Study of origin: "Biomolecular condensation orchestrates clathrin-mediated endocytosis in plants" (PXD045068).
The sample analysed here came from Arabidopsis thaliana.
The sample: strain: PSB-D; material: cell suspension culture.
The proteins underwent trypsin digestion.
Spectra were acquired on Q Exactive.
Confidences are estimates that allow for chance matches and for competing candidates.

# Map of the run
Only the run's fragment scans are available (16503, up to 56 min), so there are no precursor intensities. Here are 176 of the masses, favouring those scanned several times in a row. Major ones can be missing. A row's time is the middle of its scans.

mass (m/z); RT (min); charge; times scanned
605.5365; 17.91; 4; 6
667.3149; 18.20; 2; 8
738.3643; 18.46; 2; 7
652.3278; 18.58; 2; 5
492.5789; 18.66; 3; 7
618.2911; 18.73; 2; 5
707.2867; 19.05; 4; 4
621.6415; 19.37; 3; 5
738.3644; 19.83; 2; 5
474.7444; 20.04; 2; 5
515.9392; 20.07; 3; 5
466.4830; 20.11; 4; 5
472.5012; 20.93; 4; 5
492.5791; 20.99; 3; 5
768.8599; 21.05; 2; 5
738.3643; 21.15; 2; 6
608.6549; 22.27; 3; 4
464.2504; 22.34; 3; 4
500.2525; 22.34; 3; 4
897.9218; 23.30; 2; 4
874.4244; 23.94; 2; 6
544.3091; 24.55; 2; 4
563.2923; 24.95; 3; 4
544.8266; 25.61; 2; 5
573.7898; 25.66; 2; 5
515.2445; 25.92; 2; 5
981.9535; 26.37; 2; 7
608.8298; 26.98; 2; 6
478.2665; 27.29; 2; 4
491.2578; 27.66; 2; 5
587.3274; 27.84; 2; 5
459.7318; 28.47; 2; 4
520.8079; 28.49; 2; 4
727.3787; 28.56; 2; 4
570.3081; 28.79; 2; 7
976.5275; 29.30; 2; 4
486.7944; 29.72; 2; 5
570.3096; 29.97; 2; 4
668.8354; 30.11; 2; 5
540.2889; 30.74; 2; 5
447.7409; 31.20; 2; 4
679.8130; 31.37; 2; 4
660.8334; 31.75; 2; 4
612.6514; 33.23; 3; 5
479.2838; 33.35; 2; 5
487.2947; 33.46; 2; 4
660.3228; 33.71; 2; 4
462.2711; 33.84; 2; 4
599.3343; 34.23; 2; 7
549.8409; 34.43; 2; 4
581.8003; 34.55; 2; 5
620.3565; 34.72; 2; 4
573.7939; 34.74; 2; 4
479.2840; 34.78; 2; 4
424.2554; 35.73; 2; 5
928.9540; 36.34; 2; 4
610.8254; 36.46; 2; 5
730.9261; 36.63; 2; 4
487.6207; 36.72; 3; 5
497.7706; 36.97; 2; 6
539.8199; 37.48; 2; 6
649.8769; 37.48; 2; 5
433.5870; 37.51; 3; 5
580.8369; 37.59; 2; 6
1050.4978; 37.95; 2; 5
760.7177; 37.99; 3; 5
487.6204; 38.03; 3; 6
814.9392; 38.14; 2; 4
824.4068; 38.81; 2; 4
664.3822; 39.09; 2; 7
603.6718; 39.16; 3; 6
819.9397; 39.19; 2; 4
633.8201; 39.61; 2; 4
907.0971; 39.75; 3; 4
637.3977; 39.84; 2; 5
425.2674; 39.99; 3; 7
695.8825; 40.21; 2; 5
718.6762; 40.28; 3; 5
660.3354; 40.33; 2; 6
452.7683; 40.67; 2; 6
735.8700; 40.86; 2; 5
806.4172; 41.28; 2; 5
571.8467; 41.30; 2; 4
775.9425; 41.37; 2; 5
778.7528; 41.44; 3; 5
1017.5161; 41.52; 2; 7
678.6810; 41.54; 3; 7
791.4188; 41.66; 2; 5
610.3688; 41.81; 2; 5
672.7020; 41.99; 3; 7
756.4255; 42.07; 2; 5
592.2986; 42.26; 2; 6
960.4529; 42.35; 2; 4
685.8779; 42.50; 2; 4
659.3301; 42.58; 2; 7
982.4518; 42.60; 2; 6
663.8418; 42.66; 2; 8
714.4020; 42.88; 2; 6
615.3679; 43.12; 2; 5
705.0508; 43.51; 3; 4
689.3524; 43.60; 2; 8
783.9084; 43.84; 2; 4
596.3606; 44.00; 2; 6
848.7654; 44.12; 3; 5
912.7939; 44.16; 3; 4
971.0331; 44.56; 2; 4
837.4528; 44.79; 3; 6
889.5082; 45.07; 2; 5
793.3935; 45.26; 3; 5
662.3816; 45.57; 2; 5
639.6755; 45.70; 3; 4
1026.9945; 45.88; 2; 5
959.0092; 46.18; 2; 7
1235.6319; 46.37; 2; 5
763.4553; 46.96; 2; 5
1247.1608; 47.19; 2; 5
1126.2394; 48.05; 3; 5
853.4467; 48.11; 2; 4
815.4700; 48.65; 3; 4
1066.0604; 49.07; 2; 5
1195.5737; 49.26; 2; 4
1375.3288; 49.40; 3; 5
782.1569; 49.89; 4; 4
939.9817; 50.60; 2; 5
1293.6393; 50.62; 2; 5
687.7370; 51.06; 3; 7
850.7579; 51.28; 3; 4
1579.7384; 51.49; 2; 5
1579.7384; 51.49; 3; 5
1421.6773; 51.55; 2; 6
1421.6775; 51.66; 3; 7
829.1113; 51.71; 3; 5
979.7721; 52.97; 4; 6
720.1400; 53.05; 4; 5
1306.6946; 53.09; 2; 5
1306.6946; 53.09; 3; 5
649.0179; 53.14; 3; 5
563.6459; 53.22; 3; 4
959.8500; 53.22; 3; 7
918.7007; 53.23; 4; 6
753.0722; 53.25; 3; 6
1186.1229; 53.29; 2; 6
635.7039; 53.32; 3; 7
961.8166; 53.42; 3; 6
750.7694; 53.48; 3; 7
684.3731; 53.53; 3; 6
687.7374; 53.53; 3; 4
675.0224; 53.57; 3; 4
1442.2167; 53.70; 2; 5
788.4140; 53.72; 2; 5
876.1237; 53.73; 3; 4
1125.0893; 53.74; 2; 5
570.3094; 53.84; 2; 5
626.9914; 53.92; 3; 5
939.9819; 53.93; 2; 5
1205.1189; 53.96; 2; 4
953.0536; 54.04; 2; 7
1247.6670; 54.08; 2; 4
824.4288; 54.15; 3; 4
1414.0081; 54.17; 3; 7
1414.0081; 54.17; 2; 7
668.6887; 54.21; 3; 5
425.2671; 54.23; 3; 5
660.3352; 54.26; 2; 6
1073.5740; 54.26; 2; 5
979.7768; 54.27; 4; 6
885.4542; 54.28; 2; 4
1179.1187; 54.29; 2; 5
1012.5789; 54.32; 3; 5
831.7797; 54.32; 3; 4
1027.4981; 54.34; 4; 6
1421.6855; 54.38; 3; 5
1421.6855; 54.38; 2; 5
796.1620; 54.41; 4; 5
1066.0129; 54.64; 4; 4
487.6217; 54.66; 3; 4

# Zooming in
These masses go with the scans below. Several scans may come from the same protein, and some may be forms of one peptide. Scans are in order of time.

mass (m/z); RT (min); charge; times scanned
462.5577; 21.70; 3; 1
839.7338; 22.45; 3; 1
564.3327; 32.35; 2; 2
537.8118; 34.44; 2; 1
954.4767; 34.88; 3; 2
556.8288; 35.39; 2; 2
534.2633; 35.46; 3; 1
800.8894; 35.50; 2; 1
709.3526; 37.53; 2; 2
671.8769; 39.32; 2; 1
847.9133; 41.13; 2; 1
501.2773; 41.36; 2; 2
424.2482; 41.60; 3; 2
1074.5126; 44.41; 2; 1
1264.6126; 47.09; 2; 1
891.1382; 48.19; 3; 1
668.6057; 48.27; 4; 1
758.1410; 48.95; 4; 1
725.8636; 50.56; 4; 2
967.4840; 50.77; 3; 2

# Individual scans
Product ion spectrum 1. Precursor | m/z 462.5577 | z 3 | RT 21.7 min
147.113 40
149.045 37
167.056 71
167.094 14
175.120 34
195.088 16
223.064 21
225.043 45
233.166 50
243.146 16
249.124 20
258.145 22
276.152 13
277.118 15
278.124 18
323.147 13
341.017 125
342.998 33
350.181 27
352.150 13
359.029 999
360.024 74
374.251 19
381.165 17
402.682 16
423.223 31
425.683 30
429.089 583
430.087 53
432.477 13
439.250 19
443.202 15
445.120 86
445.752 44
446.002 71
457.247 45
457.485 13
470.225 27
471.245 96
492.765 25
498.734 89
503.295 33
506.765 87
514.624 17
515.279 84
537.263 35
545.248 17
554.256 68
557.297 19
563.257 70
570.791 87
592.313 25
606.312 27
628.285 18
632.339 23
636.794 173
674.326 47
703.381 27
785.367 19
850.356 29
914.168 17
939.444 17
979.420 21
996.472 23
Candidate sequences:
- IFEGHQHNFEK (very high)
Source protein: At2g43770 (At2g43770, O22826)
Fragment annotation:
147.113 40 y1
149.045 37 unassigned
167.056 71 unassigned
167.094 14 unassigned
175.120 34 unassigned
195.088 16 unassigned
223.064 21 unassigned
225.043 45 unassigned
233.166 50 a2
243.146 16 b2-H2O
249.124 20 unassigned
258.145 22 y2-H2O
276.152 13 y2
277.118 15 unassigned
278.124 18 unassigned
323.147 13 unassigned
341.017 125 unassigned
342.998 33 unassigned
350.181 27 unassigned
352.150 13 unassigned
359.029 999 unassigned
360.024 74 unassigned
374.251 19 unassigned
381.165 17 unassigned
402.682 16 unassigned
423.223 31 y3
425.683 30 unassigned
429.089 583 unassigned
430.087 53 unassigned
432.477 13 unassigned
439.250 19 unassigned
443.202 15 unassigned
445.120 86 unassigned
445.752 44 unassigned
446.002 71 unassigned
457.247 45 unassigned
457.485 13 unassigned
470.225 27 y7^2
471.245 96 unassigned
492.765 25 unassigned
498.734 89 y8^2
503.295 33 unassigned
506.765 87 unassigned
514.624 17 unassigned
515.279 84 unassigned
537.263 35 y4
545.248 17 unassigned
554.256 68 y9-H2O^2
557.297 19 unassigned
563.257 70 y9^2
570.791 87 unassigned
592.313 25 unassigned
606.312 27 unassigned
628.285 18 y10-NH3^2
632.339 23 unassigned
636.794 173 y10^2
674.326 47 y5
703.381 27 unassigned
785.367 19 y6-NH3
850.356 29 unassigned
914.168 17 unassigned
939.444 17 y7
979.420 21 unassigned
996.472 23 y8

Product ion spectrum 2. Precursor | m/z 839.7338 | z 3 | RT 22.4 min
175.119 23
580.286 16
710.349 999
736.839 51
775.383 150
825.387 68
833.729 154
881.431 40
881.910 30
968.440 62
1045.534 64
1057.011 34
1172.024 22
Candidate sequences:
- SSVDPNRPDSSSSRPGSTPSSSGLR (low)
Source protein: T6D22.13 (At1g08050, Q9LN03), if the peptide is right
Fragment annotation:
175.119 23 y1
580.286 16 PNRPD internal
710.349 999 unassigned
736.839 51 b14^2
775.383 150 y16^2
825.387 68 unassigned
833.729 154 precursor-H2O^3
881.431 40 y18^2
881.910 30 unassigned
968.440 62 b9
1045.534 64 y11
1057.011 34 unassigned
1172.024 22 b24^2

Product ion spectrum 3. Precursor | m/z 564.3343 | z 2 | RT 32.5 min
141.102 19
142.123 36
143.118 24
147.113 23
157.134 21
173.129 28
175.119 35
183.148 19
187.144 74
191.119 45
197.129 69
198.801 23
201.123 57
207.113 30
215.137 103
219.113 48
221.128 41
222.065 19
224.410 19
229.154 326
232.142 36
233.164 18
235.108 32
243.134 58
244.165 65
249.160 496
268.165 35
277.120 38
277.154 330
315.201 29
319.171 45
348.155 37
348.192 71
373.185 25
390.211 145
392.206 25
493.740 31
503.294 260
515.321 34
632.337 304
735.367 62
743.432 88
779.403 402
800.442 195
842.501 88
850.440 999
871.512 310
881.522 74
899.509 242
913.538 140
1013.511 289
Candidate sequences:
- ITAVDLSLAPK (very high)
Source protein: Glutathione S-transferase DHAR2 (DHAR2, Q9FRL8)
Fragment annotation:
141.102 19 unassigned
142.123 36 unassigned
143.118 24 unassigned
147.113 23 y1
157.134 21 unassigned
173.129 28 unassigned
175.119 35 unassigned
183.148 19 unassigned
187.144 74 a2
191.119 45 unassigned
197.129 69 b2-H2O
198.801 23 unassigned
201.123 57 unassigned
207.113 30 unassigned
215.137 103 b2
219.113 48 unassigned
221.128 41 unassigned
222.065 19 unassigned
224.410 19 unassigned
229.154 326 unassigned
232.142 36 unassigned
233.164 18 unassigned
235.108 32 unassigned
243.134 58 unassigned
244.165 65 y2
249.160 496 y5-H2O^2
268.165 35 b3-H2O
277.120 38 unassigned
277.154 330 unassigned
315.201 29 y3
319.171 45 unassigned
348.155 37 unassigned
348.192 71 unassigned
373.185 25 unassigned
390.211 145 unassigned
392.206 25 unassigned
493.740 31 unassigned
503.294 260 unassigned
515.321 34 y5
632.337 304 unassigned
735.367 62 unassigned
743.432 88 y7
779.403 402 unassigned
800.442 195 unassigned
842.501 88 y8
850.440 999 unassigned
871.512 310 unassigned
881.522 74 unassigned
899.509 242 unassigned
913.538 140 y9
1013.511 289 unassigned

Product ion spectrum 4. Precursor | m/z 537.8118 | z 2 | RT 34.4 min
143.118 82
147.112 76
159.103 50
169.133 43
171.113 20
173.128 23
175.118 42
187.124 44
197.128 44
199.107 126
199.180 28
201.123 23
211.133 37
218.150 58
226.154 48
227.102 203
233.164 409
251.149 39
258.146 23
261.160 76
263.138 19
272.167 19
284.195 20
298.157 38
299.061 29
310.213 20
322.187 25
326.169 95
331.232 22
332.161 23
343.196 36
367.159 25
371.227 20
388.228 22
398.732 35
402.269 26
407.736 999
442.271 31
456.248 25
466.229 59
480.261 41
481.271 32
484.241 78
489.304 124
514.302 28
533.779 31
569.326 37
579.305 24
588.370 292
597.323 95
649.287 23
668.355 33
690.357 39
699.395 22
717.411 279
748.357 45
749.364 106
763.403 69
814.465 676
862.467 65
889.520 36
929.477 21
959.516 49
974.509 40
Candidate sequences:
- LFPEVSALAK (very high)
Source protein: T6D22.13 (At1g08050, Q9LN03)
Fragment annotation:
143.118 82 unassigned
147.112 76 y1
159.103 50 unassigned
169.133 43 unassigned
171.113 20 unassigned
173.128 23 unassigned
175.118 42 unassigned
187.124 44 unassigned
197.128 44 unassigned
199.107 126 PE-CO internal
199.180 28 unassigned
201.123 23 y2-NH3
211.133 37 unassigned
218.150 58 y2
226.154 48 unassigned
227.102 203 PE internal
233.164 409 a2
251.149 39 unassigned
258.146 23 VSA internal
261.160 76 b2
263.138 19 unassigned
272.167 19 unassigned
284.195 20 unassigned
298.157 38 unassigned
299.061 29 unassigned
310.213 20 unassigned
322.187 25 unassigned
326.169 95 PEV internal
331.232 22 y3
332.161 23 unassigned
343.196 36 SALA internal
367.159 25 unassigned
371.227 20 VSAL internal
388.228 22 unassigned
398.732 35 y8-H2O^2
402.269 26 y4
407.736 999 y8^2
442.271 31 unassigned
456.248 25 unassigned
466.229 59 unassigned
480.261 41 unassigned
481.271 32 y9^2
484.241 78 PEVSA internal
489.304 124 y5
514.302 28 unassigned
533.779 31 unassigned
569.326 37 unassigned
579.305 24 unassigned
588.370 292 y6
597.323 95 PEVSAL internal
649.287 23 unassigned
668.355 33 unassigned
690.357 39 unassigned
699.395 22 y7-H2O
717.411 279 y7
748.357 45 unassigned
749.364 106 unassigned
763.403 69 unassigned
814.465 676 y8
862.467 65 unassigned
889.520 36 unassigned
929.477 21 unassigned
959.516 49 unassigned
974.509 40 unassigned

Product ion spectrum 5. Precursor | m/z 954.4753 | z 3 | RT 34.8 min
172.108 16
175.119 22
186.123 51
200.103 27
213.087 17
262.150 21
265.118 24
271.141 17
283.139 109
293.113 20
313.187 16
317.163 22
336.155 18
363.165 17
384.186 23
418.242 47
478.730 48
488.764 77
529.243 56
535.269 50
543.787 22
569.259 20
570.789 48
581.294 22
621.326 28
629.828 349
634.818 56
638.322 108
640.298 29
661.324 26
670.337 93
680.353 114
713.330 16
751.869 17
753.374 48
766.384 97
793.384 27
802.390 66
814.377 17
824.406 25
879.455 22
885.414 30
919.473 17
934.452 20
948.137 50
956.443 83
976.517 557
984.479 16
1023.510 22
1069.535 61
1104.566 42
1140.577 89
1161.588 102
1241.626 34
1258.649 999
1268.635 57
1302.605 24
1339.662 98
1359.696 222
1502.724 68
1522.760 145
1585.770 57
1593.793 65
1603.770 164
Candidate sequences:
- MGKPDPSTAALAQAYTPGQPIQGYGVSR (very high)
Source protein: NADPH-dependent oxidoreductase 2-alkenal reductase (AER, Q39172)
Fragment annotation:
172.108 16 y3-H2O^2
175.119 22 y1
186.123 51 GK internal
200.103 27 AQ internal
213.087 17 PD internal
262.150 21 y2
265.118 24 YT internal
271.141 17 AQA internal
283.139 109 PGQ internal
293.113 20 unassigned
313.187 16 LAQ internal
317.163 22 b3
336.155 18 AYT internal
363.165 17 QAY internal
384.186 23 TPGQ internal
418.242 47 y4
478.730 48 b10^2
488.764 77 y9^2
529.243 56 b5
535.269 50 b11^2
543.787 22 y10-H2O^2
569.259 20 PDPSTA internal
570.789 48 b12^2
581.294 22 y5
621.326 28 y12-NH3^2
629.828 349 y12^2
634.818 56 b13^2
638.322 108 y6
640.298 29 unassigned
661.324 26 b14-H2O^2
670.337 93 b14^2
680.353 114 y13^2
713.330 16 b7
751.869 17 b15^2
753.374 48 y14-NH3^2
766.384 97 y7
793.384 27 b16-H2O^2
802.390 66 b16^2
814.377 17 b8
824.406 25 unassigned
879.455 22 y8
885.414 30 b9
919.473 17 unassigned
934.452 20 b19-H2O^2
948.137 50 unassigned
956.443 83 b10
976.517 557 y9
984.479 16 unassigned
1023.510 22 unassigned
1069.535 61 b11
1104.566 42 y10
1140.577 89 b12
1161.588 102 y11
1241.626 34 y12-NH3
1258.649 999 y12
1268.635 57 b13
1302.605 24 unassigned
1339.662 98 b14
1359.696 222 y13
1502.724 68 b15
1522.760 145 y14
1585.770 57 b16-H2O
1593.793 65 y15
1603.770 164 b16

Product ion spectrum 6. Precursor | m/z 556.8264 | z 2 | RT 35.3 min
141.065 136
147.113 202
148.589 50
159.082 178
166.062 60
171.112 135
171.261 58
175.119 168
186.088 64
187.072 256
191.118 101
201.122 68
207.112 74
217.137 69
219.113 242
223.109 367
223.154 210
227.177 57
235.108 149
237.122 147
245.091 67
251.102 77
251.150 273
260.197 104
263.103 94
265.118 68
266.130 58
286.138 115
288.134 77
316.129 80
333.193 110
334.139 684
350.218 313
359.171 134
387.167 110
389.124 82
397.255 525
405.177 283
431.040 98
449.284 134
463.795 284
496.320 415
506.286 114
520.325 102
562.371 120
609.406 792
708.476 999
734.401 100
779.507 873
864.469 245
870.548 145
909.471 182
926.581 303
Candidate sequences:
- ADFAVLVHLK (very high)
Source protein: T6D22.13 (At1g08050, Q9LN03)
Fragment annotation:
141.065 136 unassigned
147.113 202 y1
148.589 50 unassigned
159.082 178 unassigned
166.062 60 unassigned
171.112 135 AV internal
171.261 58 unassigned
175.119 168 unassigned
186.088 64 unassigned
187.072 256 b2
191.118 101 FA-CO internal
201.122 68 unassigned
207.112 74 unassigned
217.137 69 unassigned
219.113 242 FA internal
223.109 367 unassigned
223.154 210 HL-CO internal
227.177 57 unassigned
235.108 149 DF-CO internal
237.122 147 unassigned
245.091 67 unassigned
251.102 77 unassigned
251.150 273 HL internal
260.197 104 y2
263.103 94 DF internal
265.118 68 unassigned
266.130 58 unassigned
286.138 115 unassigned
288.134 77 unassigned
316.129 80 b3-H2O
333.193 110 unassigned
334.139 684 b3
350.218 313 LVH internal
359.171 134 unassigned
387.167 110 b4-H2O
389.124 82 unassigned
397.255 525 y3
405.177 283 b4
431.040 98 unassigned
449.284 134 VLVH internal
463.795 284 y8^2
496.320 415 y4
506.286 114 unassigned
520.325 102 unassigned
562.371 120 unassigned
609.406 792 y5
708.476 999 y6
734.401 100 unassigned
779.507 873 y7
864.469 245 unassigned
870.548 145 unassigned
909.471 182 unassigned
926.581 303 y8

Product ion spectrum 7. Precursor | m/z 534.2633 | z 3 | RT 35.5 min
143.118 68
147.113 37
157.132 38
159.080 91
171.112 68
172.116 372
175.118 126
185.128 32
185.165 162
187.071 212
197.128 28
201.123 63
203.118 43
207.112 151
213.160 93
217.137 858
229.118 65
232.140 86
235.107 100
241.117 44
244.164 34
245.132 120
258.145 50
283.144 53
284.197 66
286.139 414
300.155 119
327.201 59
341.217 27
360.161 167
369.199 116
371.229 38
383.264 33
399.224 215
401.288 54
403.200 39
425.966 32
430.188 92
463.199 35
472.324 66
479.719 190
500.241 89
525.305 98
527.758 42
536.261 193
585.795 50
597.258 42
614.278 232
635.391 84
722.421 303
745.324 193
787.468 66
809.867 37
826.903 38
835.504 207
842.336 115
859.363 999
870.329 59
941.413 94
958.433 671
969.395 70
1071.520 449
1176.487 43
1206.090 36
Candidate sequences:
- MLDAVLVNMNMHGR (very high)
Source protein: NADPH-dependent oxidoreductase 2-alkenal reductase (AER, Q39172)
Fragment annotation:
143.118 68 AV-CO internal
147.113 37 unassigned
157.132 38 unassigned
159.080 91 unassigned
171.112 68 AV internal
172.116 372 unassigned
175.118 126 y1
185.128 32 unassigned
185.165 162 VL-CO internal
187.071 212 DA internal
197.128 28 unassigned
201.123 63 LD-CO internal
203.118 43 unassigned
207.112 151 unassigned
213.160 93 VL internal
217.137 858 a2
229.118 65 LD internal
232.140 86 y2
235.107 100 unassigned
241.117 44 unassigned
244.164 34 unassigned
245.132 120 b2
258.145 50 unassigned
283.144 53 unassigned
284.197 66 AVL internal
286.139 414 DAV internal
300.155 119 LDA internal
327.201 59 LVN internal
341.217 27 unassigned
360.161 167 b3
369.199 116 y3
371.229 38 unassigned
383.264 33 AVLV internal
399.224 215 LDAV internal
401.288 54 unassigned
403.200 39 unassigned
425.966 32 unassigned
430.188 92 y7^2
463.199 35 unassigned
472.324 66 unassigned
479.719 190 y8^2
500.241 89 y4
525.305 98 unassigned
527.758 42 y9-NH3^2
536.261 193 y9^2
585.795 50 y10^2
597.258 42 y5-NH3
614.278 232 y5
635.391 84 unassigned
722.421 303 unassigned
745.324 193 y6
787.468 66 unassigned
809.867 37 unassigned
826.903 38 unassigned
835.504 207 unassigned
842.336 115 y7-NH3
859.363 999 y7
870.329 59 unassigned
941.413 94 y8-NH3
958.433 671 y8
969.395 70 unassigned
1071.520 449 y9
1176.487 43 unassigned
1206.090 36 unassigned

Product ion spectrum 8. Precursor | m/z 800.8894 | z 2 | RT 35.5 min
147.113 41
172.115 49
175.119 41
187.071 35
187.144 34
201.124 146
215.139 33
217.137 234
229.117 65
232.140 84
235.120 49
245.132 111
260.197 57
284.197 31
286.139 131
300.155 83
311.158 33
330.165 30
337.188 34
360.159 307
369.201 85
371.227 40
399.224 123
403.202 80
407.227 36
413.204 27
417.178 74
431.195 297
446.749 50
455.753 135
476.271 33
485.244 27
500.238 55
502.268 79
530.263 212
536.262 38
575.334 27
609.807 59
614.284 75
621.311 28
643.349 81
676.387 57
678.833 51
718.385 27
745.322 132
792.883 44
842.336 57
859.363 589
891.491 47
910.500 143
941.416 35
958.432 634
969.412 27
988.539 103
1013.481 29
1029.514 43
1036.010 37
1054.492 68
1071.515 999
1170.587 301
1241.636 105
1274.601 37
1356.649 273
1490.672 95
The same neutral mass as scan 7, at another charge and at about the same time. Shared peaks include that scan's y3, y4, y5, y6, y7, y8, y9 and y9^2.
Candidate sequences:
- MLDAVLVNMNMHGR (very high)
Source protein: NADPH-dependent oxidoreductase 2-alkenal reductase (AER, Q39172)
Fragment annotation:
147.113 41 unassigned
172.115 49 unassigned
175.119 41 y1
187.071 35 DA internal
187.144 34 unassigned
201.124 146 LD-CO internal
215.139 33 unassigned
217.137 234 a2
229.117 65 LD internal
232.140 84 y2
235.120 49 unassigned
245.132 111 b2
260.197 57 unassigned
284.197 31 AVL internal
286.139 131 DAV internal
300.155 83 LDA internal
311.158 33 unassigned
330.165 30 unassigned
337.188 34 unassigned
360.159 307 b3
369.201 85 y3
371.227 40 unassigned
399.224 123 LDAV internal
403.202 80 a4
407.227 36 unassigned
413.204 27 unassigned
417.178 74 unassigned
431.195 297 b4
446.749 50 unassigned
455.753 135 unassigned
476.271 33 unassigned
485.244 27 unassigned
500.238 55 y4
502.268 79 a5
530.263 212 b5
536.262 38 y9^2
575.334 27 unassigned
609.807 59 unassigned
614.284 75 y5
621.311 28 y11^2
643.349 81 b6
676.387 57 unassigned
678.833 51 y12^2
718.385 27 unassigned
745.322 132 y6
792.883 44 unassigned
842.336 57 y7-NH3
859.363 589 y7
891.491 47 unassigned
910.500 143 unassigned
941.416 35 y8-NH3
958.432 634 y8
969.412 27 unassigned
988.539 103 unassigned
1013.481 29 unassigned
1029.514 43 unassigned
1036.010 37 unassigned
1054.492 68 y9-NH3
1071.515 999 y9
1170.587 301 y10
1241.636 105 unassigned
1274.601 37 unassigned
1356.649 273 y12
1490.672 95 unassigned

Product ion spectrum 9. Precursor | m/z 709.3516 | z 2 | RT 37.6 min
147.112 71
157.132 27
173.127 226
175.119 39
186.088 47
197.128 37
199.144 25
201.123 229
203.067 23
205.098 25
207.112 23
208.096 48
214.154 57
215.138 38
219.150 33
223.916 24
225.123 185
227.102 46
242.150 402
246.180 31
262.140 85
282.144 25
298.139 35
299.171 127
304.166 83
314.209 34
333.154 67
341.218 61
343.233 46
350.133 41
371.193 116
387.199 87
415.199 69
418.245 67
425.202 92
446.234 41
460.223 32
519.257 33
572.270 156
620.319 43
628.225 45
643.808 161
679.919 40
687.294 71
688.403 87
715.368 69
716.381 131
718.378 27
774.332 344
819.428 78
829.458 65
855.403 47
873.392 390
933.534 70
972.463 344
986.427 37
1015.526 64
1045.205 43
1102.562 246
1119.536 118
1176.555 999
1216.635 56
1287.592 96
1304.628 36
Candidate sequences:
- IQGFVVSDFYDK (very high)
Source protein: NADPH-dependent oxidoreductase 2-alkenal reductase (AER, Q39172)
Fragment annotation:
147.112 71 y1
157.132 27 unassigned
173.127 226 unassigned
175.119 39 unassigned
186.088 47 QG internal
197.128 37 unassigned
199.144 25 VV internal
201.123 229 unassigned
203.067 23 SD internal
205.098 25 GF internal
207.112 23 unassigned
208.096 48 unassigned
214.154 57 a2
215.138 38 unassigned
219.150 33 unassigned
223.916 24 unassigned
225.123 185 b2-NH3
227.102 46 unassigned
242.150 402 b2
246.180 31 unassigned
262.140 85 y2
282.144 25 b3-NH3
298.139 35 unassigned
299.171 127 b3
304.166 83 GFV internal
314.209 34 unassigned
333.154 67 QGF internal
341.218 61 unassigned
343.233 46 unassigned
350.133 41 SDF internal
371.193 116 unassigned
387.199 87 unassigned
415.199 69 unassigned
418.245 67 a4
425.202 92 y3
446.234 41 b4
460.223 32 unassigned
519.257 33 unassigned
572.270 156 y4
620.319 43 unassigned
628.225 45 unassigned
643.808 161 y11-H2O^2
679.919 40 unassigned
687.294 71 y5
688.403 87 unassigned
715.368 69 unassigned
716.381 131 unassigned
718.378 27 unassigned
774.332 344 y6
819.428 78 unassigned
829.458 65 unassigned
855.403 47 unassigned
873.392 390 y7
933.534 70 unassigned
972.463 344 y8
986.427 37 unassigned
1015.526 64 unassigned
1045.205 43 unassigned
1102.562 246 unassigned
1119.536 118 y9
1176.555 999 y10
1216.635 56 unassigned
1287.592 96 y11-NH3
1304.628 36 y11

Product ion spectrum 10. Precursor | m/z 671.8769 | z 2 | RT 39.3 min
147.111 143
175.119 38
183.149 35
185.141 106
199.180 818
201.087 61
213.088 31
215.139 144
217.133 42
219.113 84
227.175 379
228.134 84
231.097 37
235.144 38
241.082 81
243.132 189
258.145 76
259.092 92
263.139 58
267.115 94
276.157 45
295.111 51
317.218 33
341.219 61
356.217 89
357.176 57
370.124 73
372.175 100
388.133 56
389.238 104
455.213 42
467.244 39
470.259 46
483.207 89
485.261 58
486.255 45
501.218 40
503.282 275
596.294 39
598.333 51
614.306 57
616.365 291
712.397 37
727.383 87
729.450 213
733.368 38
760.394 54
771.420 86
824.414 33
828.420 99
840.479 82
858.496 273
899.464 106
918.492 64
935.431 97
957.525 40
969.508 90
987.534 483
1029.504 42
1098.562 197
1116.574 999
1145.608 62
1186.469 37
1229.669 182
Candidate sequences:
- LLEEELLNLEK (very high)
Source protein: hypothetical protein (AT9943_LOCUS12834, A0A7G2EQG7)
Fragment annotation:
147.111 143 y1
175.119 38 unassigned
183.149 35 unassigned
185.141 106 unassigned
199.180 818 a2
201.087 61 unassigned
213.088 31 unassigned
215.139 144 LE-CO internal
217.133 42 unassigned
219.113 84 unassigned
227.175 379 b2
228.134 84 LN internal
231.097 37 EE-CO internal
235.144 38 unassigned
241.082 81 EE-H2O internal
243.132 189 LE internal
258.145 76 y2-H2O
259.092 92 EE internal
263.139 58 unassigned
267.115 94 unassigned
276.157 45 y2
295.111 51 unassigned
317.218 33 unassigned
341.219 61 LLN internal
356.217 89 b3
357.176 57 NLE internal
370.124 73 EEE-H2O internal
372.175 100 LEE internal
388.133 56 EEE internal
389.238 104 y3
455.213 42 unassigned
467.244 39 b4-H2O
470.259 46 ELLN internal
483.207 89 unassigned
485.261 58 b4
486.255 45 y4-NH3
501.218 40 LEEE internal
503.282 275 y4
596.294 39 b5-H2O
598.333 51 unassigned
614.306 57 b5
616.365 291 y5
712.397 37 unassigned
727.383 87 b6
729.450 213 y6
733.368 38 unassigned
760.394 54 unassigned
771.420 86 unassigned
824.414 33 unassigned
828.420 99 unassigned
840.479 82 b7
858.496 273 y7
899.464 106 unassigned
918.492 64 unassigned
935.431 97 unassigned
957.525 40 unassigned
969.508 90 unassigned
987.534 483 y8
1029.504 42 unassigned
1098.562 197 y9-H2O
1116.574 999 y9
1145.608 62 unassigned
1186.469 37 unassigned
1229.669 182 y10

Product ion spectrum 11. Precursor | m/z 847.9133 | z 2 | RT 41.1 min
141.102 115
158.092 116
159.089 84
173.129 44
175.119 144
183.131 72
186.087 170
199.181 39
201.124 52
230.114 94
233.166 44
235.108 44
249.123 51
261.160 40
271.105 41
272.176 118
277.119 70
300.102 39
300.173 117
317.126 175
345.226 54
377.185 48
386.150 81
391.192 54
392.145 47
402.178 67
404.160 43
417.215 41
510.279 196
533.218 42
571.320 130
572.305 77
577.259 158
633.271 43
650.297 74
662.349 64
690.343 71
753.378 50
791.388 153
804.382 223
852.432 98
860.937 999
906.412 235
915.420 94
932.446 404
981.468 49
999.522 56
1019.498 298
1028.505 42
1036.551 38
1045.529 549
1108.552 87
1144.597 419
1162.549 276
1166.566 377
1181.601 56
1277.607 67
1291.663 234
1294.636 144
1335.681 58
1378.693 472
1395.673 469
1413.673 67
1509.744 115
Candidate sequences:
- NAMSFVIQNLGETDR (very high)
Source protein: T6D22.13 (At1g08050, Q9LN03)
Fragment annotation:
141.102 115 unassigned
158.092 116 a2
159.089 84 unassigned
173.129 44 unassigned
175.119 144 y1
183.131 72 unassigned
186.087 170 b2
199.181 39 unassigned
201.124 52 unassigned
230.114 94 unassigned
233.166 44 unassigned
235.108 44 SF internal
249.123 51 unassigned
261.160 40 unassigned
271.105 41 unassigned
272.176 118 unassigned
277.119 70 unassigned
300.102 39 b3-NH3
300.173 117 unassigned
317.126 175 b3
345.226 54 unassigned
377.185 48 unassigned
386.150 81 b4-H2O
391.192 54 y3
392.145 47 unassigned
402.178 67 unassigned
404.160 43 b4
417.215 41 unassigned
510.279 196 unassigned
533.218 42 b5-H2O
571.320 130 unassigned
572.305 77 unassigned
577.259 158 y5
633.271 43 b6-NH3
650.297 74 b6
662.349 64 unassigned
690.343 71 y6
753.378 50 unassigned
791.388 153 unassigned
804.382 223 y7
852.432 98 unassigned
860.937 999 unassigned
906.412 235 unassigned
915.420 94 y8-NH3
932.446 404 y8
981.468 49 unassigned
999.522 56 unassigned
1019.498 298 unassigned
1028.505 42 y9-NH3
1036.551 38 unassigned
1045.529 549 y9
1108.552 87 unassigned
1144.597 419 y10
1162.549 276 unassigned
1166.566 377 unassigned
1181.601 56 unassigned
1277.607 67 unassigned
1291.663 234 y11
1294.636 144 unassigned
1335.681 58 unassigned
1378.693 472 y12
1395.673 469 unassigned
1413.673 67 unassigned
1509.744 115 y13
Likely also present: FEDQEGLPPIMTSLEVQDHPTR (3+, m/z 847.08): 277.12 b2 | 392.15 b3 | 510.28 y4 | 852.43 y7 | 1413.67 y12

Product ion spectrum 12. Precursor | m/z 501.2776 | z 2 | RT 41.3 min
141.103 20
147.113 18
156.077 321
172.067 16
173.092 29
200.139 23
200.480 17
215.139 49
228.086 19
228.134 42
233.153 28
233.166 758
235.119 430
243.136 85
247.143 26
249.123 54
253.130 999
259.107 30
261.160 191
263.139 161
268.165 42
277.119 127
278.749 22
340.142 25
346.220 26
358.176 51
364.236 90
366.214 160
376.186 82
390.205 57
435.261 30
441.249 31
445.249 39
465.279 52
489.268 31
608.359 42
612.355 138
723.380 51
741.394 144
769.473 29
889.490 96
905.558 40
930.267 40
Candidate sequences:
- FLEFVLPH (very high)
Source protein: NADPH-dependent oxidoreductase 2-alkenal reductase (AER, Q39172)
Fragment annotation:
141.103 20 unassigned
147.113 18 unassigned
156.077 321 y1
172.067 16 unassigned
173.092 29 unassigned
200.139 23 unassigned
200.480 17 unassigned
215.139 49 LE-CO internal
228.086 19 unassigned
228.134 42 unassigned
233.153 28 unassigned
233.166 758 a2
235.119 430 y2-H2O
243.136 85 LE internal
247.143 26 FV internal
249.123 54 EF-CO internal
253.130 999 y2
259.107 30 EF-H2O internal
261.160 191 b2
263.139 161 unassigned
268.165 42 unassigned
277.119 127 EF internal
278.749 22 unassigned
340.142 25 unassigned
346.220 26 unassigned
358.176 51 EFV-H2O internal
364.236 90 unassigned
366.214 160 y3
376.186 82 EFV internal
390.205 57 b3
435.261 30 unassigned
441.249 31 unassigned
445.249 39 unassigned
465.279 52 y4
489.268 31 LEFV internal
608.359 42 unassigned
612.355 138 y5
723.380 51 y6-H2O
741.394 144 y6
769.473 29 unassigned
889.490 96 unassigned
905.558 40 unassigned
930.267 40 unassigned

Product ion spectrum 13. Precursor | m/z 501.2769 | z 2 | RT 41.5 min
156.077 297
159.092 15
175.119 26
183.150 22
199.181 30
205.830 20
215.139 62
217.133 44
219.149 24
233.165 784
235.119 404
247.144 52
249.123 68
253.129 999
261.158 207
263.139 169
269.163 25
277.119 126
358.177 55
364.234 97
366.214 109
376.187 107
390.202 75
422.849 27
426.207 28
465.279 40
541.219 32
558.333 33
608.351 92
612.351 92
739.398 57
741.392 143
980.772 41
Same precursor as scan 12 and at about the same time. Shared peaks include scan 12's b2, b3, y1, y2, y3, y4, y5 and y6.
Candidate sequences:
- FLEFVLPH (very high)
Source protein: NADPH-dependent oxidoreductase 2-alkenal reductase (AER, Q39172)
Fragment annotation:
156.077 297 y1
159.092 15 unassigned
175.119 26 unassigned
183.150 22 unassigned
199.181 30 unassigned
205.830 20 unassigned
215.139 62 unassigned
217.133 44 unassigned
219.149 24 FV-CO internal
233.165 784 a2
235.119 404 y2-H2O
247.144 52 FV internal
249.123 68 EF-CO internal
253.129 999 y2
261.158 207 b2
263.139 169 unassigned
269.163 25 unassigned
277.119 126 EF internal
358.177 55 EFV-H2O internal
364.234 97 unassigned
366.214 109 y3
376.187 107 EFV internal
390.202 75 b3
422.849 27 unassigned
426.207 28 unassigned
465.279 40 y4
541.219 32 unassigned
558.333 33 unassigned
608.351 92 unassigned
612.351 92 y5
739.398 57 unassigned
741.392 143 y6
980.772 41 unassigned

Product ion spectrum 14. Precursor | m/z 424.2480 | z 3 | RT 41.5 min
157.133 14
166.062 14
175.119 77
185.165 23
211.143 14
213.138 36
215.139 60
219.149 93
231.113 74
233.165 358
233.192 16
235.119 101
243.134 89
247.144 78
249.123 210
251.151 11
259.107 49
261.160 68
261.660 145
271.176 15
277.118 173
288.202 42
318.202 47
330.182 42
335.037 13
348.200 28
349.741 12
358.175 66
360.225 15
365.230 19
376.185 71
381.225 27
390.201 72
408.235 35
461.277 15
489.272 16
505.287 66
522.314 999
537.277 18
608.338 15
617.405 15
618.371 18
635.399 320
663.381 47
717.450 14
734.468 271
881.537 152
Relative to scan 12, the neutral mass is about 269.18 Da heavier. The peaks in common include scan 12's b2 and b3. Moved by the same mass: scan 12's y2 to 522.31 (y4 here), y3 to 635.40 (y5 here), y4 to 734.47 (y6 here), y5 to 881.54 (y7 here).
Candidate sequences:
- FLEFVLPHIR (very high)
Source protein: NADPH-dependent oxidoreductase 2-alkenal reductase (AER, Q39172)
Fragment annotation:
157.133 14 unassigned
166.062 14 unassigned
175.119 77 y1
185.165 23 unassigned
211.143 14 LP internal
213.138 36 y3^2
215.139 60 LE-CO internal
219.149 93 FV-CO internal
231.113 74 unassigned
233.165 358 a2
233.192 16 unassigned
235.119 101 PH internal
243.134 89 LE internal
247.144 78 FV internal
249.123 210 EF-CO internal
251.151 11 HI internal
259.107 49 EF-H2O internal
261.160 68 b2
261.660 145 y4^2
271.176 15 y2-NH3
277.118 173 EF internal
288.202 42 y2
318.202 47 y5^2
330.182 42 unassigned
335.037 13 unassigned
348.200 28 LPH internal
349.741 12 unassigned
358.175 66 EFV-H2O internal
360.225 15 FVL internal
365.230 19 unassigned
376.185 71 EFV internal
381.225 27 unassigned
390.201 72 b3
408.235 35 y3-NH3
461.277 15 unassigned
489.272 16 LEFV internal
505.287 66 y4-NH3
522.314 999 y4
537.277 18 b4
608.338 15 unassigned
617.405 15 unassigned
618.371 18 y5-NH3
635.399 320 y5
663.381 47 unassigned
717.450 14 unassigned
734.468 271 y6
881.537 152 y7

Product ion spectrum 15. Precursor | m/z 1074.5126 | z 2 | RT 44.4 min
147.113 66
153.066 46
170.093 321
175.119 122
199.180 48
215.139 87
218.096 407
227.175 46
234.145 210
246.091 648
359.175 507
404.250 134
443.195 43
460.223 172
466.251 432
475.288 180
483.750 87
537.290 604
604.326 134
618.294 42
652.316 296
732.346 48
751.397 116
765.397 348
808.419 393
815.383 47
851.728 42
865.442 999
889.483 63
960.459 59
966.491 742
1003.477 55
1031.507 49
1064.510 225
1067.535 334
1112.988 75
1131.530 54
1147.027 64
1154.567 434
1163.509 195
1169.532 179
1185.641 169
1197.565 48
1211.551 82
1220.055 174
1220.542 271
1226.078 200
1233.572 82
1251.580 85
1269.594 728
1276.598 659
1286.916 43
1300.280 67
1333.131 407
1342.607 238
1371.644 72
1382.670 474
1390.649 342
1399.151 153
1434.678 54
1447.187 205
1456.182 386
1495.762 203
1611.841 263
Candidate sequences: no peptide assigned

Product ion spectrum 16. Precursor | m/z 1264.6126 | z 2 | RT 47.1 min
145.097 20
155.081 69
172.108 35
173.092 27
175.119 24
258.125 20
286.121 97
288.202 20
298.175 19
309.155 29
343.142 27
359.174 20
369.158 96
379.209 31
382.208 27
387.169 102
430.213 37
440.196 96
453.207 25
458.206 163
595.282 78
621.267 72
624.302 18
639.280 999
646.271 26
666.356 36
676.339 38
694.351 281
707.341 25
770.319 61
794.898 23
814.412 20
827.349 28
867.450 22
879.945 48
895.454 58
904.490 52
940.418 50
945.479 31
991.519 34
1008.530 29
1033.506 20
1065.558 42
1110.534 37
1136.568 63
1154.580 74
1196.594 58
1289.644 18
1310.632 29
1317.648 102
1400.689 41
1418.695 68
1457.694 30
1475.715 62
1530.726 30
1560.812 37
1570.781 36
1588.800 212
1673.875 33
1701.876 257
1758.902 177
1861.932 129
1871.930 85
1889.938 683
Candidate sequences:
- IQHTDVPLSYYTGLLGMPGMTAY (very high)
Source protein: NADPH-dependent oxidoreductase 2-alkenal reductase (AER, Q39172) (or a close relative)
Fragment annotation:
145.097 20 TA-CO internal
155.081 69 PG internal
172.108 35 unassigned
173.092 27 TA internal
175.119 24 unassigned
258.125 20 unassigned
286.121 97 GMP internal
288.202 20 unassigned
298.175 19 PLS internal
309.155 29 unassigned
343.142 27 GMPG internal
359.174 20 unassigned
369.158 96 unassigned
379.209 31 b3
382.208 27 unassigned
387.169 102 PGMT internal
430.213 37 unassigned
440.196 96 unassigned
453.207 25 HTDV internal
458.206 163 PGMTA internal
595.282 78 b5
621.267 72 y6-H2O
624.302 18 PLSYY internal
639.280 999 y6
646.271 26 unassigned
666.356 36 a6
676.339 38 b6-H2O
694.351 281 b6
707.341 25 unassigned
770.319 61 y7
794.898 23 b14^2
814.412 20 unassigned
827.349 28 y8
867.450 22 unassigned
879.945 48 b16^2
895.454 58 unassigned
904.490 52 b8
940.418 50 y9
945.479 31 b17^2
991.519 34 b9
1008.530 29 unassigned
1033.506 20 unassigned
1065.558 42 unassigned
1110.534 37 y11
1136.568 63 b10-H2O
1154.580 74 b10
1196.594 58 unassigned
1289.644 18 a11
1310.632 29 unassigned
1317.648 102 b11
1400.689 41 b12-H2O
1418.695 68 b12
1457.694 30 b13-H2O
1475.715 62 b13
1530.726 30 unassigned
1560.812 37 a14
1570.781 36 b14-H2O
1588.800 212 b14
1673.875 33 unassigned
1701.876 257 b15
1758.902 177 b16
1861.932 129 unassigned
1871.930 85 b17-H2O
1889.938 683 b17

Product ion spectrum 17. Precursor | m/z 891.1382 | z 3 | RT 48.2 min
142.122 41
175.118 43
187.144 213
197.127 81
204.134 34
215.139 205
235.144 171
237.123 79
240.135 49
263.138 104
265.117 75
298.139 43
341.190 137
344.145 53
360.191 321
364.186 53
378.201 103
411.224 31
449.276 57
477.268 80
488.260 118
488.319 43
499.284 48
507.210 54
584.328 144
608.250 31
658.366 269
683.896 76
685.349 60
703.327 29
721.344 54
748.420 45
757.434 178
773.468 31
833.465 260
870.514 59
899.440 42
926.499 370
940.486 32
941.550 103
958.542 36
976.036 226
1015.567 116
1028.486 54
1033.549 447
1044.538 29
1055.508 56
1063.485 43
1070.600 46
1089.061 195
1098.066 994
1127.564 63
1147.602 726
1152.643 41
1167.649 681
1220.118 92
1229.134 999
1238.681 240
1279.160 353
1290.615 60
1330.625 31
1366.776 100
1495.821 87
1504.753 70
Candidate sequences:
- ITYVEDVADGLEKAPEALVGLFHGK (very high)
Source protein: NADPH-dependent oxidoreductase 2-alkenal reductase (AER, Q39172) (or a close relative)
Fragment annotation:
142.122 41 unassigned
175.118 43 unassigned
187.144 213 a2
197.127 81 b2-H2O
204.134 34 y2
215.139 205 b2
235.144 171 YV-CO internal
237.123 79 TY-CO internal
240.135 49 unassigned
263.138 104 YV internal
265.117 75 TY internal
298.139 43 APE internal
341.190 137 y3
344.145 53 VED internal
360.191 321 b3-H2O
364.186 53 TYV internal
378.201 103 b3
411.224 31 PEAL internal
449.276 57 a4
477.268 80 b4
488.260 118 y4
488.319 43 unassigned
499.284 48 unassigned
507.210 54 YVED internal
584.328 144 y11^2
608.250 31 unassigned
658.366 269 y6
683.896 76 y13^2
685.349 60 unassigned
703.327 29 b6-H2O
721.344 54 b6
748.420 45 y14^2
757.434 178 y7
773.468 31 unassigned
833.465 260 y16^2
870.514 59 y8
899.440 42 unassigned
926.499 370 y18^2
940.486 32 unassigned
941.550 103 y9
958.542 36 unassigned
976.036 226 y19^2
1015.567 116 unassigned
1028.486 54 unassigned
1033.549 447 y20^2
1044.538 29 unassigned
1055.508 56 unassigned
1063.485 43 b10
1070.600 46 y10
1089.061 195 y21-H2O^2
1098.066 994 y21^2
1127.564 63 unassigned
1147.602 726 y22^2
1152.643 41 unassigned
1167.649 681 y11
1220.118 92 y23-H2O^2
1229.134 999 y23^2
1238.681 240 y12
1279.160 353 unassigned
1290.615 60 unassigned
1330.625 31 unassigned
1366.776 100 y13
1495.821 87 y14
1504.753 70 b14
Likely also present: NESFVHIIDFQISQGGQWVSLIR (3+, m/z 891.80): 175.12 y1 | 488.32 y4 | 773.47 y6 | 940.49 b8 | 958.54 y8 | 1015.57 y9 | 1055.51 b9

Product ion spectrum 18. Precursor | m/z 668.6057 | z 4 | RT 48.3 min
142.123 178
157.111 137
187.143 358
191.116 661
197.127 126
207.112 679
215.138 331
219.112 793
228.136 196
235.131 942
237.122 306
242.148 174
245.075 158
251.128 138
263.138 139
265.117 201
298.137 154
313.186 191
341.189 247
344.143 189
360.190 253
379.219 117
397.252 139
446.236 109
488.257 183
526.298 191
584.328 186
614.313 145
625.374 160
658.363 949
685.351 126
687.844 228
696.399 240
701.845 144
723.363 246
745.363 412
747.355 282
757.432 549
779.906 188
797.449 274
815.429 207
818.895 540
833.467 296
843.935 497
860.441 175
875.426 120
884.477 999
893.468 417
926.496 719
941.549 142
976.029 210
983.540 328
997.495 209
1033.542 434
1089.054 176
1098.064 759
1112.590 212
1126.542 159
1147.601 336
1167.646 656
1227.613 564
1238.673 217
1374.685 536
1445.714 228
Same neutral mass as scan 17, in a different charge state and at about the same time. The peaks in common include scan 17's y11^2, y12, y16^2, y18^2, y19^2, y20^2, y21^2 and y22^2.
Candidate sequences:
- ITYVEDVADGLEKAPEALVGLFHGK (very high)
Source protein: NADPH-dependent oxidoreductase 2-alkenal reductase (AER, Q39172) (or a close relative)
Fragment annotation:
142.123 178 unassigned
157.111 137 unassigned
187.143 358 a2
191.116 661 unassigned
197.127 126 b2-H2O
207.112 679 unassigned
215.138 331 b2
219.112 793 unassigned
228.136 196 unassigned
235.131 942 unassigned
237.122 306 unassigned
242.148 174 unassigned
245.075 158 unassigned
251.128 138 unassigned
263.138 139 unassigned
265.117 201 unassigned
298.137 154 APE internal
313.186 191 unassigned
341.189 247 y3
344.143 189 VED internal
360.190 253 b3-H2O
379.219 117 y7^2
397.252 139 unassigned
446.236 109 unassigned
488.257 183 y4
526.298 191 unassigned
584.328 186 y11^2
614.313 145 unassigned
625.374 160 unassigned
658.363 949 y6
685.351 126 unassigned
687.844 228 unassigned
696.399 240 unassigned
701.845 144 unassigned
723.363 246 unassigned
745.363 412 unassigned
747.355 282 unassigned
757.432 549 y7
779.906 188 unassigned
797.449 274 unassigned
815.429 207 unassigned
818.895 540 unassigned
833.467 296 y16^2
843.935 497 unassigned
860.441 175 unassigned
875.426 120 unassigned
884.477 999 unassigned
893.468 417 unassigned
926.496 719 y18^2
941.549 142 y9
976.029 210 y19^2
983.540 328 unassigned
997.495 209 unassigned
1033.542 434 y20^2
1089.054 176 y21-H2O^2
1098.064 759 y21^2
1112.590 212 unassigned
1126.542 159 unassigned
1147.601 336 y22^2
1167.646 656 y11
1227.613 564 unassigned
1238.673 217 y12
1374.685 536 unassigned
1445.714 228 unassigned
Likely also present: FAVGALAFDEVSTAVEHLK (3+, m/z 668.68): 219.11 b2 | 397.25 y3 | 446.24 b5 | 526.30 y4 | 696.40 y6 | 797.45 y7 | 884.48 y8 | 983.54 y9 | 1112.59 y10 | 1227.61 y11 | 1374.69 y12 | 1445.71 y13

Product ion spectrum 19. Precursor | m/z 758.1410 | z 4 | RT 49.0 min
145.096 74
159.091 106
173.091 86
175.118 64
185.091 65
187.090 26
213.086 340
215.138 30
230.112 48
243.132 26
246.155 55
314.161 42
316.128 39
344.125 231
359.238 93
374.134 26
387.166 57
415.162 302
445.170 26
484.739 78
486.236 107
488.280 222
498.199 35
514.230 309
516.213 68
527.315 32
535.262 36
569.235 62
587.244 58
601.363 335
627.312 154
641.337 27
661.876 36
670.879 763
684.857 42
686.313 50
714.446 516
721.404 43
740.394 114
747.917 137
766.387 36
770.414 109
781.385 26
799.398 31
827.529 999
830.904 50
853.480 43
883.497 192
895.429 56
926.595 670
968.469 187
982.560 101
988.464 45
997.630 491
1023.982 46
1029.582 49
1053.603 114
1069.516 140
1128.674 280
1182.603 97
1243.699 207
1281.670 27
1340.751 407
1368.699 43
Candidate sequences:
- KGDLLWGIVAWEEYSVITPMTHAHFK selected as M+1 (very high)
Source protein: NADPH-dependent oxidoreductase 2-alkenal reductase (AER, Q39172)
Fragment annotation:
145.096 74 unassigned
159.091 106 Imm-W
173.091 86 unassigned
175.118 64 unassigned
185.091 65 unassigned
187.090 26 unassigned
213.086 340 unassigned
215.138 30 unassigned
230.112 48 unassigned
243.132 26 unassigned
246.155 55 unassigned
314.161 42 unassigned
316.128 39 unassigned
344.125 231 unassigned
359.238 93 unassigned
374.134 26 unassigned
387.166 57 unassigned
415.162 302 unassigned
445.170 26 unassigned
484.739 78 y8^2
486.236 107 unassigned
488.280 222 unassigned
498.199 35 unassigned
514.230 309 unassigned
516.213 68 unassigned
527.315 32 b5
535.262 36 y9^2
569.235 62 unassigned
587.244 58 unassigned
601.363 335 unassigned
627.312 154 unassigned
641.337 27 y11^2
661.876 36 unassigned
670.879 763 unassigned
684.857 42 unassigned
686.313 50 unassigned
714.446 516 unassigned
721.404 43 unassigned
740.394 114 unassigned
747.917 137 unassigned
766.387 36 y13^2
770.414 109 b7
781.385 26 unassigned
799.398 31 unassigned
827.529 999 unassigned
830.904 50 y14^2
853.480 43 unassigned
883.497 192 b8
895.429 56 y15^2
926.595 670 unassigned
968.469 187 y8
982.560 101 b9
988.464 45 y16^2
997.630 491 unassigned
1023.982 46 y17^2
1029.582 49 unassigned
1053.603 114 b10
1069.516 140 y9
1128.674 280 unassigned
1182.603 97 y10
1243.699 207 unassigned
1281.670 27 y11
1340.751 407 unassigned
1368.699 43 y12

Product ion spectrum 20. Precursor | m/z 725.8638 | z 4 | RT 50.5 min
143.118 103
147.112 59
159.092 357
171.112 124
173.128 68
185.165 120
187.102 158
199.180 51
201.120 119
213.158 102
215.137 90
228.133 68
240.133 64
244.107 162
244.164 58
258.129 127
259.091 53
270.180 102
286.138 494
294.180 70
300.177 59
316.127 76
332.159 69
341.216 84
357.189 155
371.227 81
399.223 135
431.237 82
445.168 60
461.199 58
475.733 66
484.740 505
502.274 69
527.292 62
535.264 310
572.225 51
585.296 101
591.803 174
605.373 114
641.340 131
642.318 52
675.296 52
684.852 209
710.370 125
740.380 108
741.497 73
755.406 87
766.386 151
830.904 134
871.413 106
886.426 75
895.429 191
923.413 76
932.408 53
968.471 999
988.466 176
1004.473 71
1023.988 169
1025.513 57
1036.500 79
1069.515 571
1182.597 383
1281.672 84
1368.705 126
Candidate sequences:
- GDLLWGIVAWEEYSVITPMTHAHFK (very high)
Source protein: NADPH-dependent oxidoreductase 2-alkenal reductase (AER, Q39172)
Fragment annotation:
143.118 103 GI-CO internal
147.112 59 y1
159.092 357 Imm-W
171.112 124 GI internal
173.128 68 unassigned
185.165 120 unassigned
187.102 158 unassigned
199.180 51 unassigned
201.120 119 unassigned
213.158 102 unassigned
215.137 90 IT internal
228.133 68 unassigned
240.133 64 unassigned
244.107 162 WG internal
244.164 58 unassigned
258.129 127 unassigned
259.091 53 EE internal
270.180 102 GIV internal
286.138 494 b3
294.180 70 y2
300.177 59 unassigned
316.127 76 WE internal
332.159 69 unassigned
341.216 84 GIVA internal
357.189 155 LWG internal
371.227 81 unassigned
399.223 135 b4
431.237 82 y3
445.168 60 WEE internal
461.199 58 unassigned
475.733 66 y8-H2O^2
484.740 505 y8^2
502.274 69 y4
527.292 62 unassigned
535.264 310 y9^2
572.225 51 unassigned
585.296 101 b5
591.803 174 y10^2
605.373 114 unassigned
641.340 131 y11^2
642.318 52 b6
675.296 52 PMTHAH internal
684.852 209 y12^2
710.370 125 unassigned
740.380 108 y6
741.497 73 unassigned
755.406 87 b7
766.386 151 y13^2
830.904 134 y14^2
871.413 106 y7
886.426 75 y15-H2O^2
895.429 191 y15^2
923.413 76 unassigned
932.408 53 unassigned
968.471 999 y8
988.466 176 y16^2
1004.473 71 unassigned
1023.988 169 y17^2
1025.513 57 unassigned
1036.500 79 unassigned
1069.515 571 y9
1182.597 383 y10
1281.672 84 y11
1368.705 126 y12
Likely also present: LVTGHNADDIAETVLLNILR (3+, m/z 726.40): 213.16 b2 | 371.23 b4 | 741.50 y6 | 923.41 b9 | 1036.50 b10

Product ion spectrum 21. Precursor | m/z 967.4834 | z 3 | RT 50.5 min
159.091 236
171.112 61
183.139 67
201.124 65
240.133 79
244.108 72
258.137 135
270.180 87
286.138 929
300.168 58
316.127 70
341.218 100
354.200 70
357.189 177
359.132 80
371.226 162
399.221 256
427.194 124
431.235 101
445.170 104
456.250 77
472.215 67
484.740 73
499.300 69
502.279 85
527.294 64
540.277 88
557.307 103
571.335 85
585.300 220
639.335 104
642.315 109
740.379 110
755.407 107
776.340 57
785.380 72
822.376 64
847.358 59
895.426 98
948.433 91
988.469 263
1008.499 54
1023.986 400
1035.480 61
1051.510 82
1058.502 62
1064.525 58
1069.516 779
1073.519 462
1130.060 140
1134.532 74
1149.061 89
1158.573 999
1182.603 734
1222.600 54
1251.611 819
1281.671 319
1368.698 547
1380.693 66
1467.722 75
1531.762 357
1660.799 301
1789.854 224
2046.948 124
Same neutral mass as scan 20, at another charge and at about the same time. Shared peaks include scan 20's y8^2, y9, y10, y11, y12, y15^2, y16^2 and y17^2.
Candidate sequences:
- GDLLWGIVAWEEYSVITPMTHAHFK (very high)
Source protein: NADPH-dependent oxidoreductase 2-alkenal reductase (AER, Q39172)
Fragment annotation:
159.091 236 Imm-W
171.112 61 GI internal
183.139 67 unassigned
201.124 65 unassigned
240.133 79 unassigned
244.108 72 WG internal
258.137 135 unassigned
270.180 87 GIV internal
286.138 929 b3
300.168 58 LW internal
316.127 70 WE internal
341.218 100 GIVA internal
354.200 70 unassigned
357.189 177 LWG internal
359.132 80 unassigned
371.226 162 a4
399.221 256 b4
427.194 124 unassigned
431.235 101 y3
445.170 104 WEE internal
456.250 77 unassigned
472.215 67 unassigned
484.740 73 y8^2
499.300 69 unassigned
502.279 85 y4
527.294 64 unassigned
540.277 88 unassigned
557.307 103 a5
571.335 85 unassigned
585.300 220 b5
639.335 104 y5
642.315 109 b6
740.379 110 y6
755.407 107 b7
776.340 57 unassigned
785.380 72 unassigned
822.376 64 unassigned
847.358 59 unassigned
895.426 98 y15^2
948.433 91 unassigned
988.469 263 y16^2
1008.499 54 unassigned
1023.986 400 y17^2
1035.480 61 unassigned
1051.510 82 y9-H2O
1058.502 62 unassigned
1064.525 58 y18-H2O^2
1069.516 779 y9
1073.519 462 y18^2
1130.060 140 y19^2
1134.532 74 unassigned
1149.061 89 unassigned
1158.573 999 y20^2
1182.603 734 y10
1222.600 54 unassigned
1251.611 819 y21^2
1281.671 319 y11
1368.698 547 y12
1380.693 66 unassigned
1467.722 75 unassigned
1531.762 357 y13
1660.799 301 y14
1789.854 224 y15
2046.948 124 y17

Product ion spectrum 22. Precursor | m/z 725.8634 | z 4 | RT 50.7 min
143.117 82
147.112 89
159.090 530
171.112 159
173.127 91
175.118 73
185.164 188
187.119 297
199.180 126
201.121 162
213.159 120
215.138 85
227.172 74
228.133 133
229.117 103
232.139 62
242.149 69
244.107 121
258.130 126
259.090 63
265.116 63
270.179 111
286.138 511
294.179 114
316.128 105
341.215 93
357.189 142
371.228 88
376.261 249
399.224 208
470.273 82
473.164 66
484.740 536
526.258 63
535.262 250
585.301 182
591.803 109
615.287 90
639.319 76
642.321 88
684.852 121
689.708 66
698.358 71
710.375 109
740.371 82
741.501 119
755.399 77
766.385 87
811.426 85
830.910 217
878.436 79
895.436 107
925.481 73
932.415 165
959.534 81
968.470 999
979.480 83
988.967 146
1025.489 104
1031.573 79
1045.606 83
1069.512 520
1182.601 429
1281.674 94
The same precursor as scan 20 and at about the same time. The peaks in common include scan 20's y9^2, y10, y10^2, y11, y12^2, y13^2, y14^2 and y15^2.
Candidate sequences:
- GDLLWGIVAWEEYSVITPMTHAHFK (very high)
Source protein: NADPH-dependent oxidoreductase 2-alkenal reductase (AER, Q39172)
Fragment annotation:
143.117 82 GI-CO internal
147.112 89 y1
159.090 530 Imm-W
171.112 159 GI internal
173.127 91 unassigned
175.118 73 unassigned
185.164 188 IV-CO internal
187.119 297 unassigned
199.180 126 LL-CO internal
201.121 162 DL-CO internal
213.159 120 IV internal
215.138 85 IT internal
227.172 74 LL internal
228.133 133 unassigned
229.117 103 DL internal
232.139 62 unassigned
242.149 69 unassigned
244.107 121 WG internal
258.130 126 unassigned
259.090 63 EE internal
265.116 63 unassigned
270.179 111 GIV internal
286.138 511 b3
294.179 114 y2
316.128 105 WE internal
341.215 93 GIVA internal
357.189 142 LWG internal
371.228 88 a4
376.261 249 unassigned
399.224 208 b4
470.273 82 LLWG internal
473.164 66 unassigned
484.740 536 y8^2
526.258 63 y9-H2O^2
535.262 250 y9^2
585.301 182 b5
591.803 109 y10^2
615.287 90 unassigned
639.319 76 unassigned
642.321 88 b6
684.852 121 y12^2
689.708 66 unassigned
698.358 71 unassigned
710.375 109 unassigned
740.371 82 y6
741.501 119 unassigned
755.399 77 b7
766.385 87 y13^2
811.426 85 unassigned
830.910 217 y14^2
878.436 79 unassigned
895.436 107 y15^2
925.481 73 unassigned
932.415 165 unassigned
959.534 81 unassigned
968.470 999 y8
979.480 83 unassigned
988.967 146 unassigned
1025.489 104 unassigned
1031.573 79 unassigned
1045.606 83 unassigned
1069.512 520 y9
1182.601 429 y10
1281.674 94 y11

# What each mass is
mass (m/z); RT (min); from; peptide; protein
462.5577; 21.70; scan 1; IFEGHQHNFEK; At2g43770 (O22826)
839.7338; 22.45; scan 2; SSVDPNRPDSSSSRPGSTPSSSGLR (uncertain); T6D22.13 (Q9LN03), if the peptide is right
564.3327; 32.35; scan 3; ITAVDLSLAPK; DHAR2
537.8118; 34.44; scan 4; LFPEVSALAK; T6D22.13 (Q9LN03)
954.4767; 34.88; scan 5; MGKPDPSTAALAQAYTPGQPIQGYGVSR; AER
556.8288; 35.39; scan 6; ADFAVLVHLK; T6D22.13 (Q9LN03)
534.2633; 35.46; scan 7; MLDAVLVNMNMHGR; AER
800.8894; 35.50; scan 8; MLDAVLVNMNMHGR; AER
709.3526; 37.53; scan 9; IQGFVVSDFYDK; AER
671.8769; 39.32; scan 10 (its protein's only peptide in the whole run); LLEEELLNLEK; hypothetical protein (A0A7G2EQG7) (rests on one peptide)
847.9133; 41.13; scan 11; NAMSFVIQNLGETDR; T6D22.13 (Q9LN03)
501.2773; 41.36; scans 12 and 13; FLEFVLPH; AER
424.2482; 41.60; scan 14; FLEFVLPHIR; AER
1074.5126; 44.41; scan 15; unlabelled; -
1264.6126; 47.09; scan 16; IQHTDVPLSYYTGLLGMPGMTAY; AER (or a close relative)
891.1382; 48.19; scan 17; ITYVEDVADGLEKAPEALVGLFHGK; AER (or a close relative)
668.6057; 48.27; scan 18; ITYVEDVADGLEKAPEALVGLFHGK; AER (or a close relative)
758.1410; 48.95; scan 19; KGDLLWGIVAWEEYSVITPMTHAHFK selected as M+1; AER
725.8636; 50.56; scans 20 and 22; GDLLWGIVAWEEYSVITPMTHAHFK; AER
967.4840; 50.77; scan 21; GDLLWGIVAWEEYSVITPMTHAHFK; AER

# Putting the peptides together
- Scans 4, 6 and 11: 3 peptides of T6D22.13 (At1g08050, Q9LN03). These scans cover residues 165-174, 179-188 and 225-239 of its 641 residues. Scan 2 may belong here too.
- Scans 5, 7, 8, 9, 12, 13, 14, 16, 17, 18, 19, 20, 21 and 22: 9 peptides of NADPH-dependent oxidoreductase 2-alkenal reductase (AER, Q39172). These scans cover residues 58-85, 96-144, 237-250, 281-292, 296-305 and 309-333 of its 345 residues. 2 of the peptides could also come from a close relative.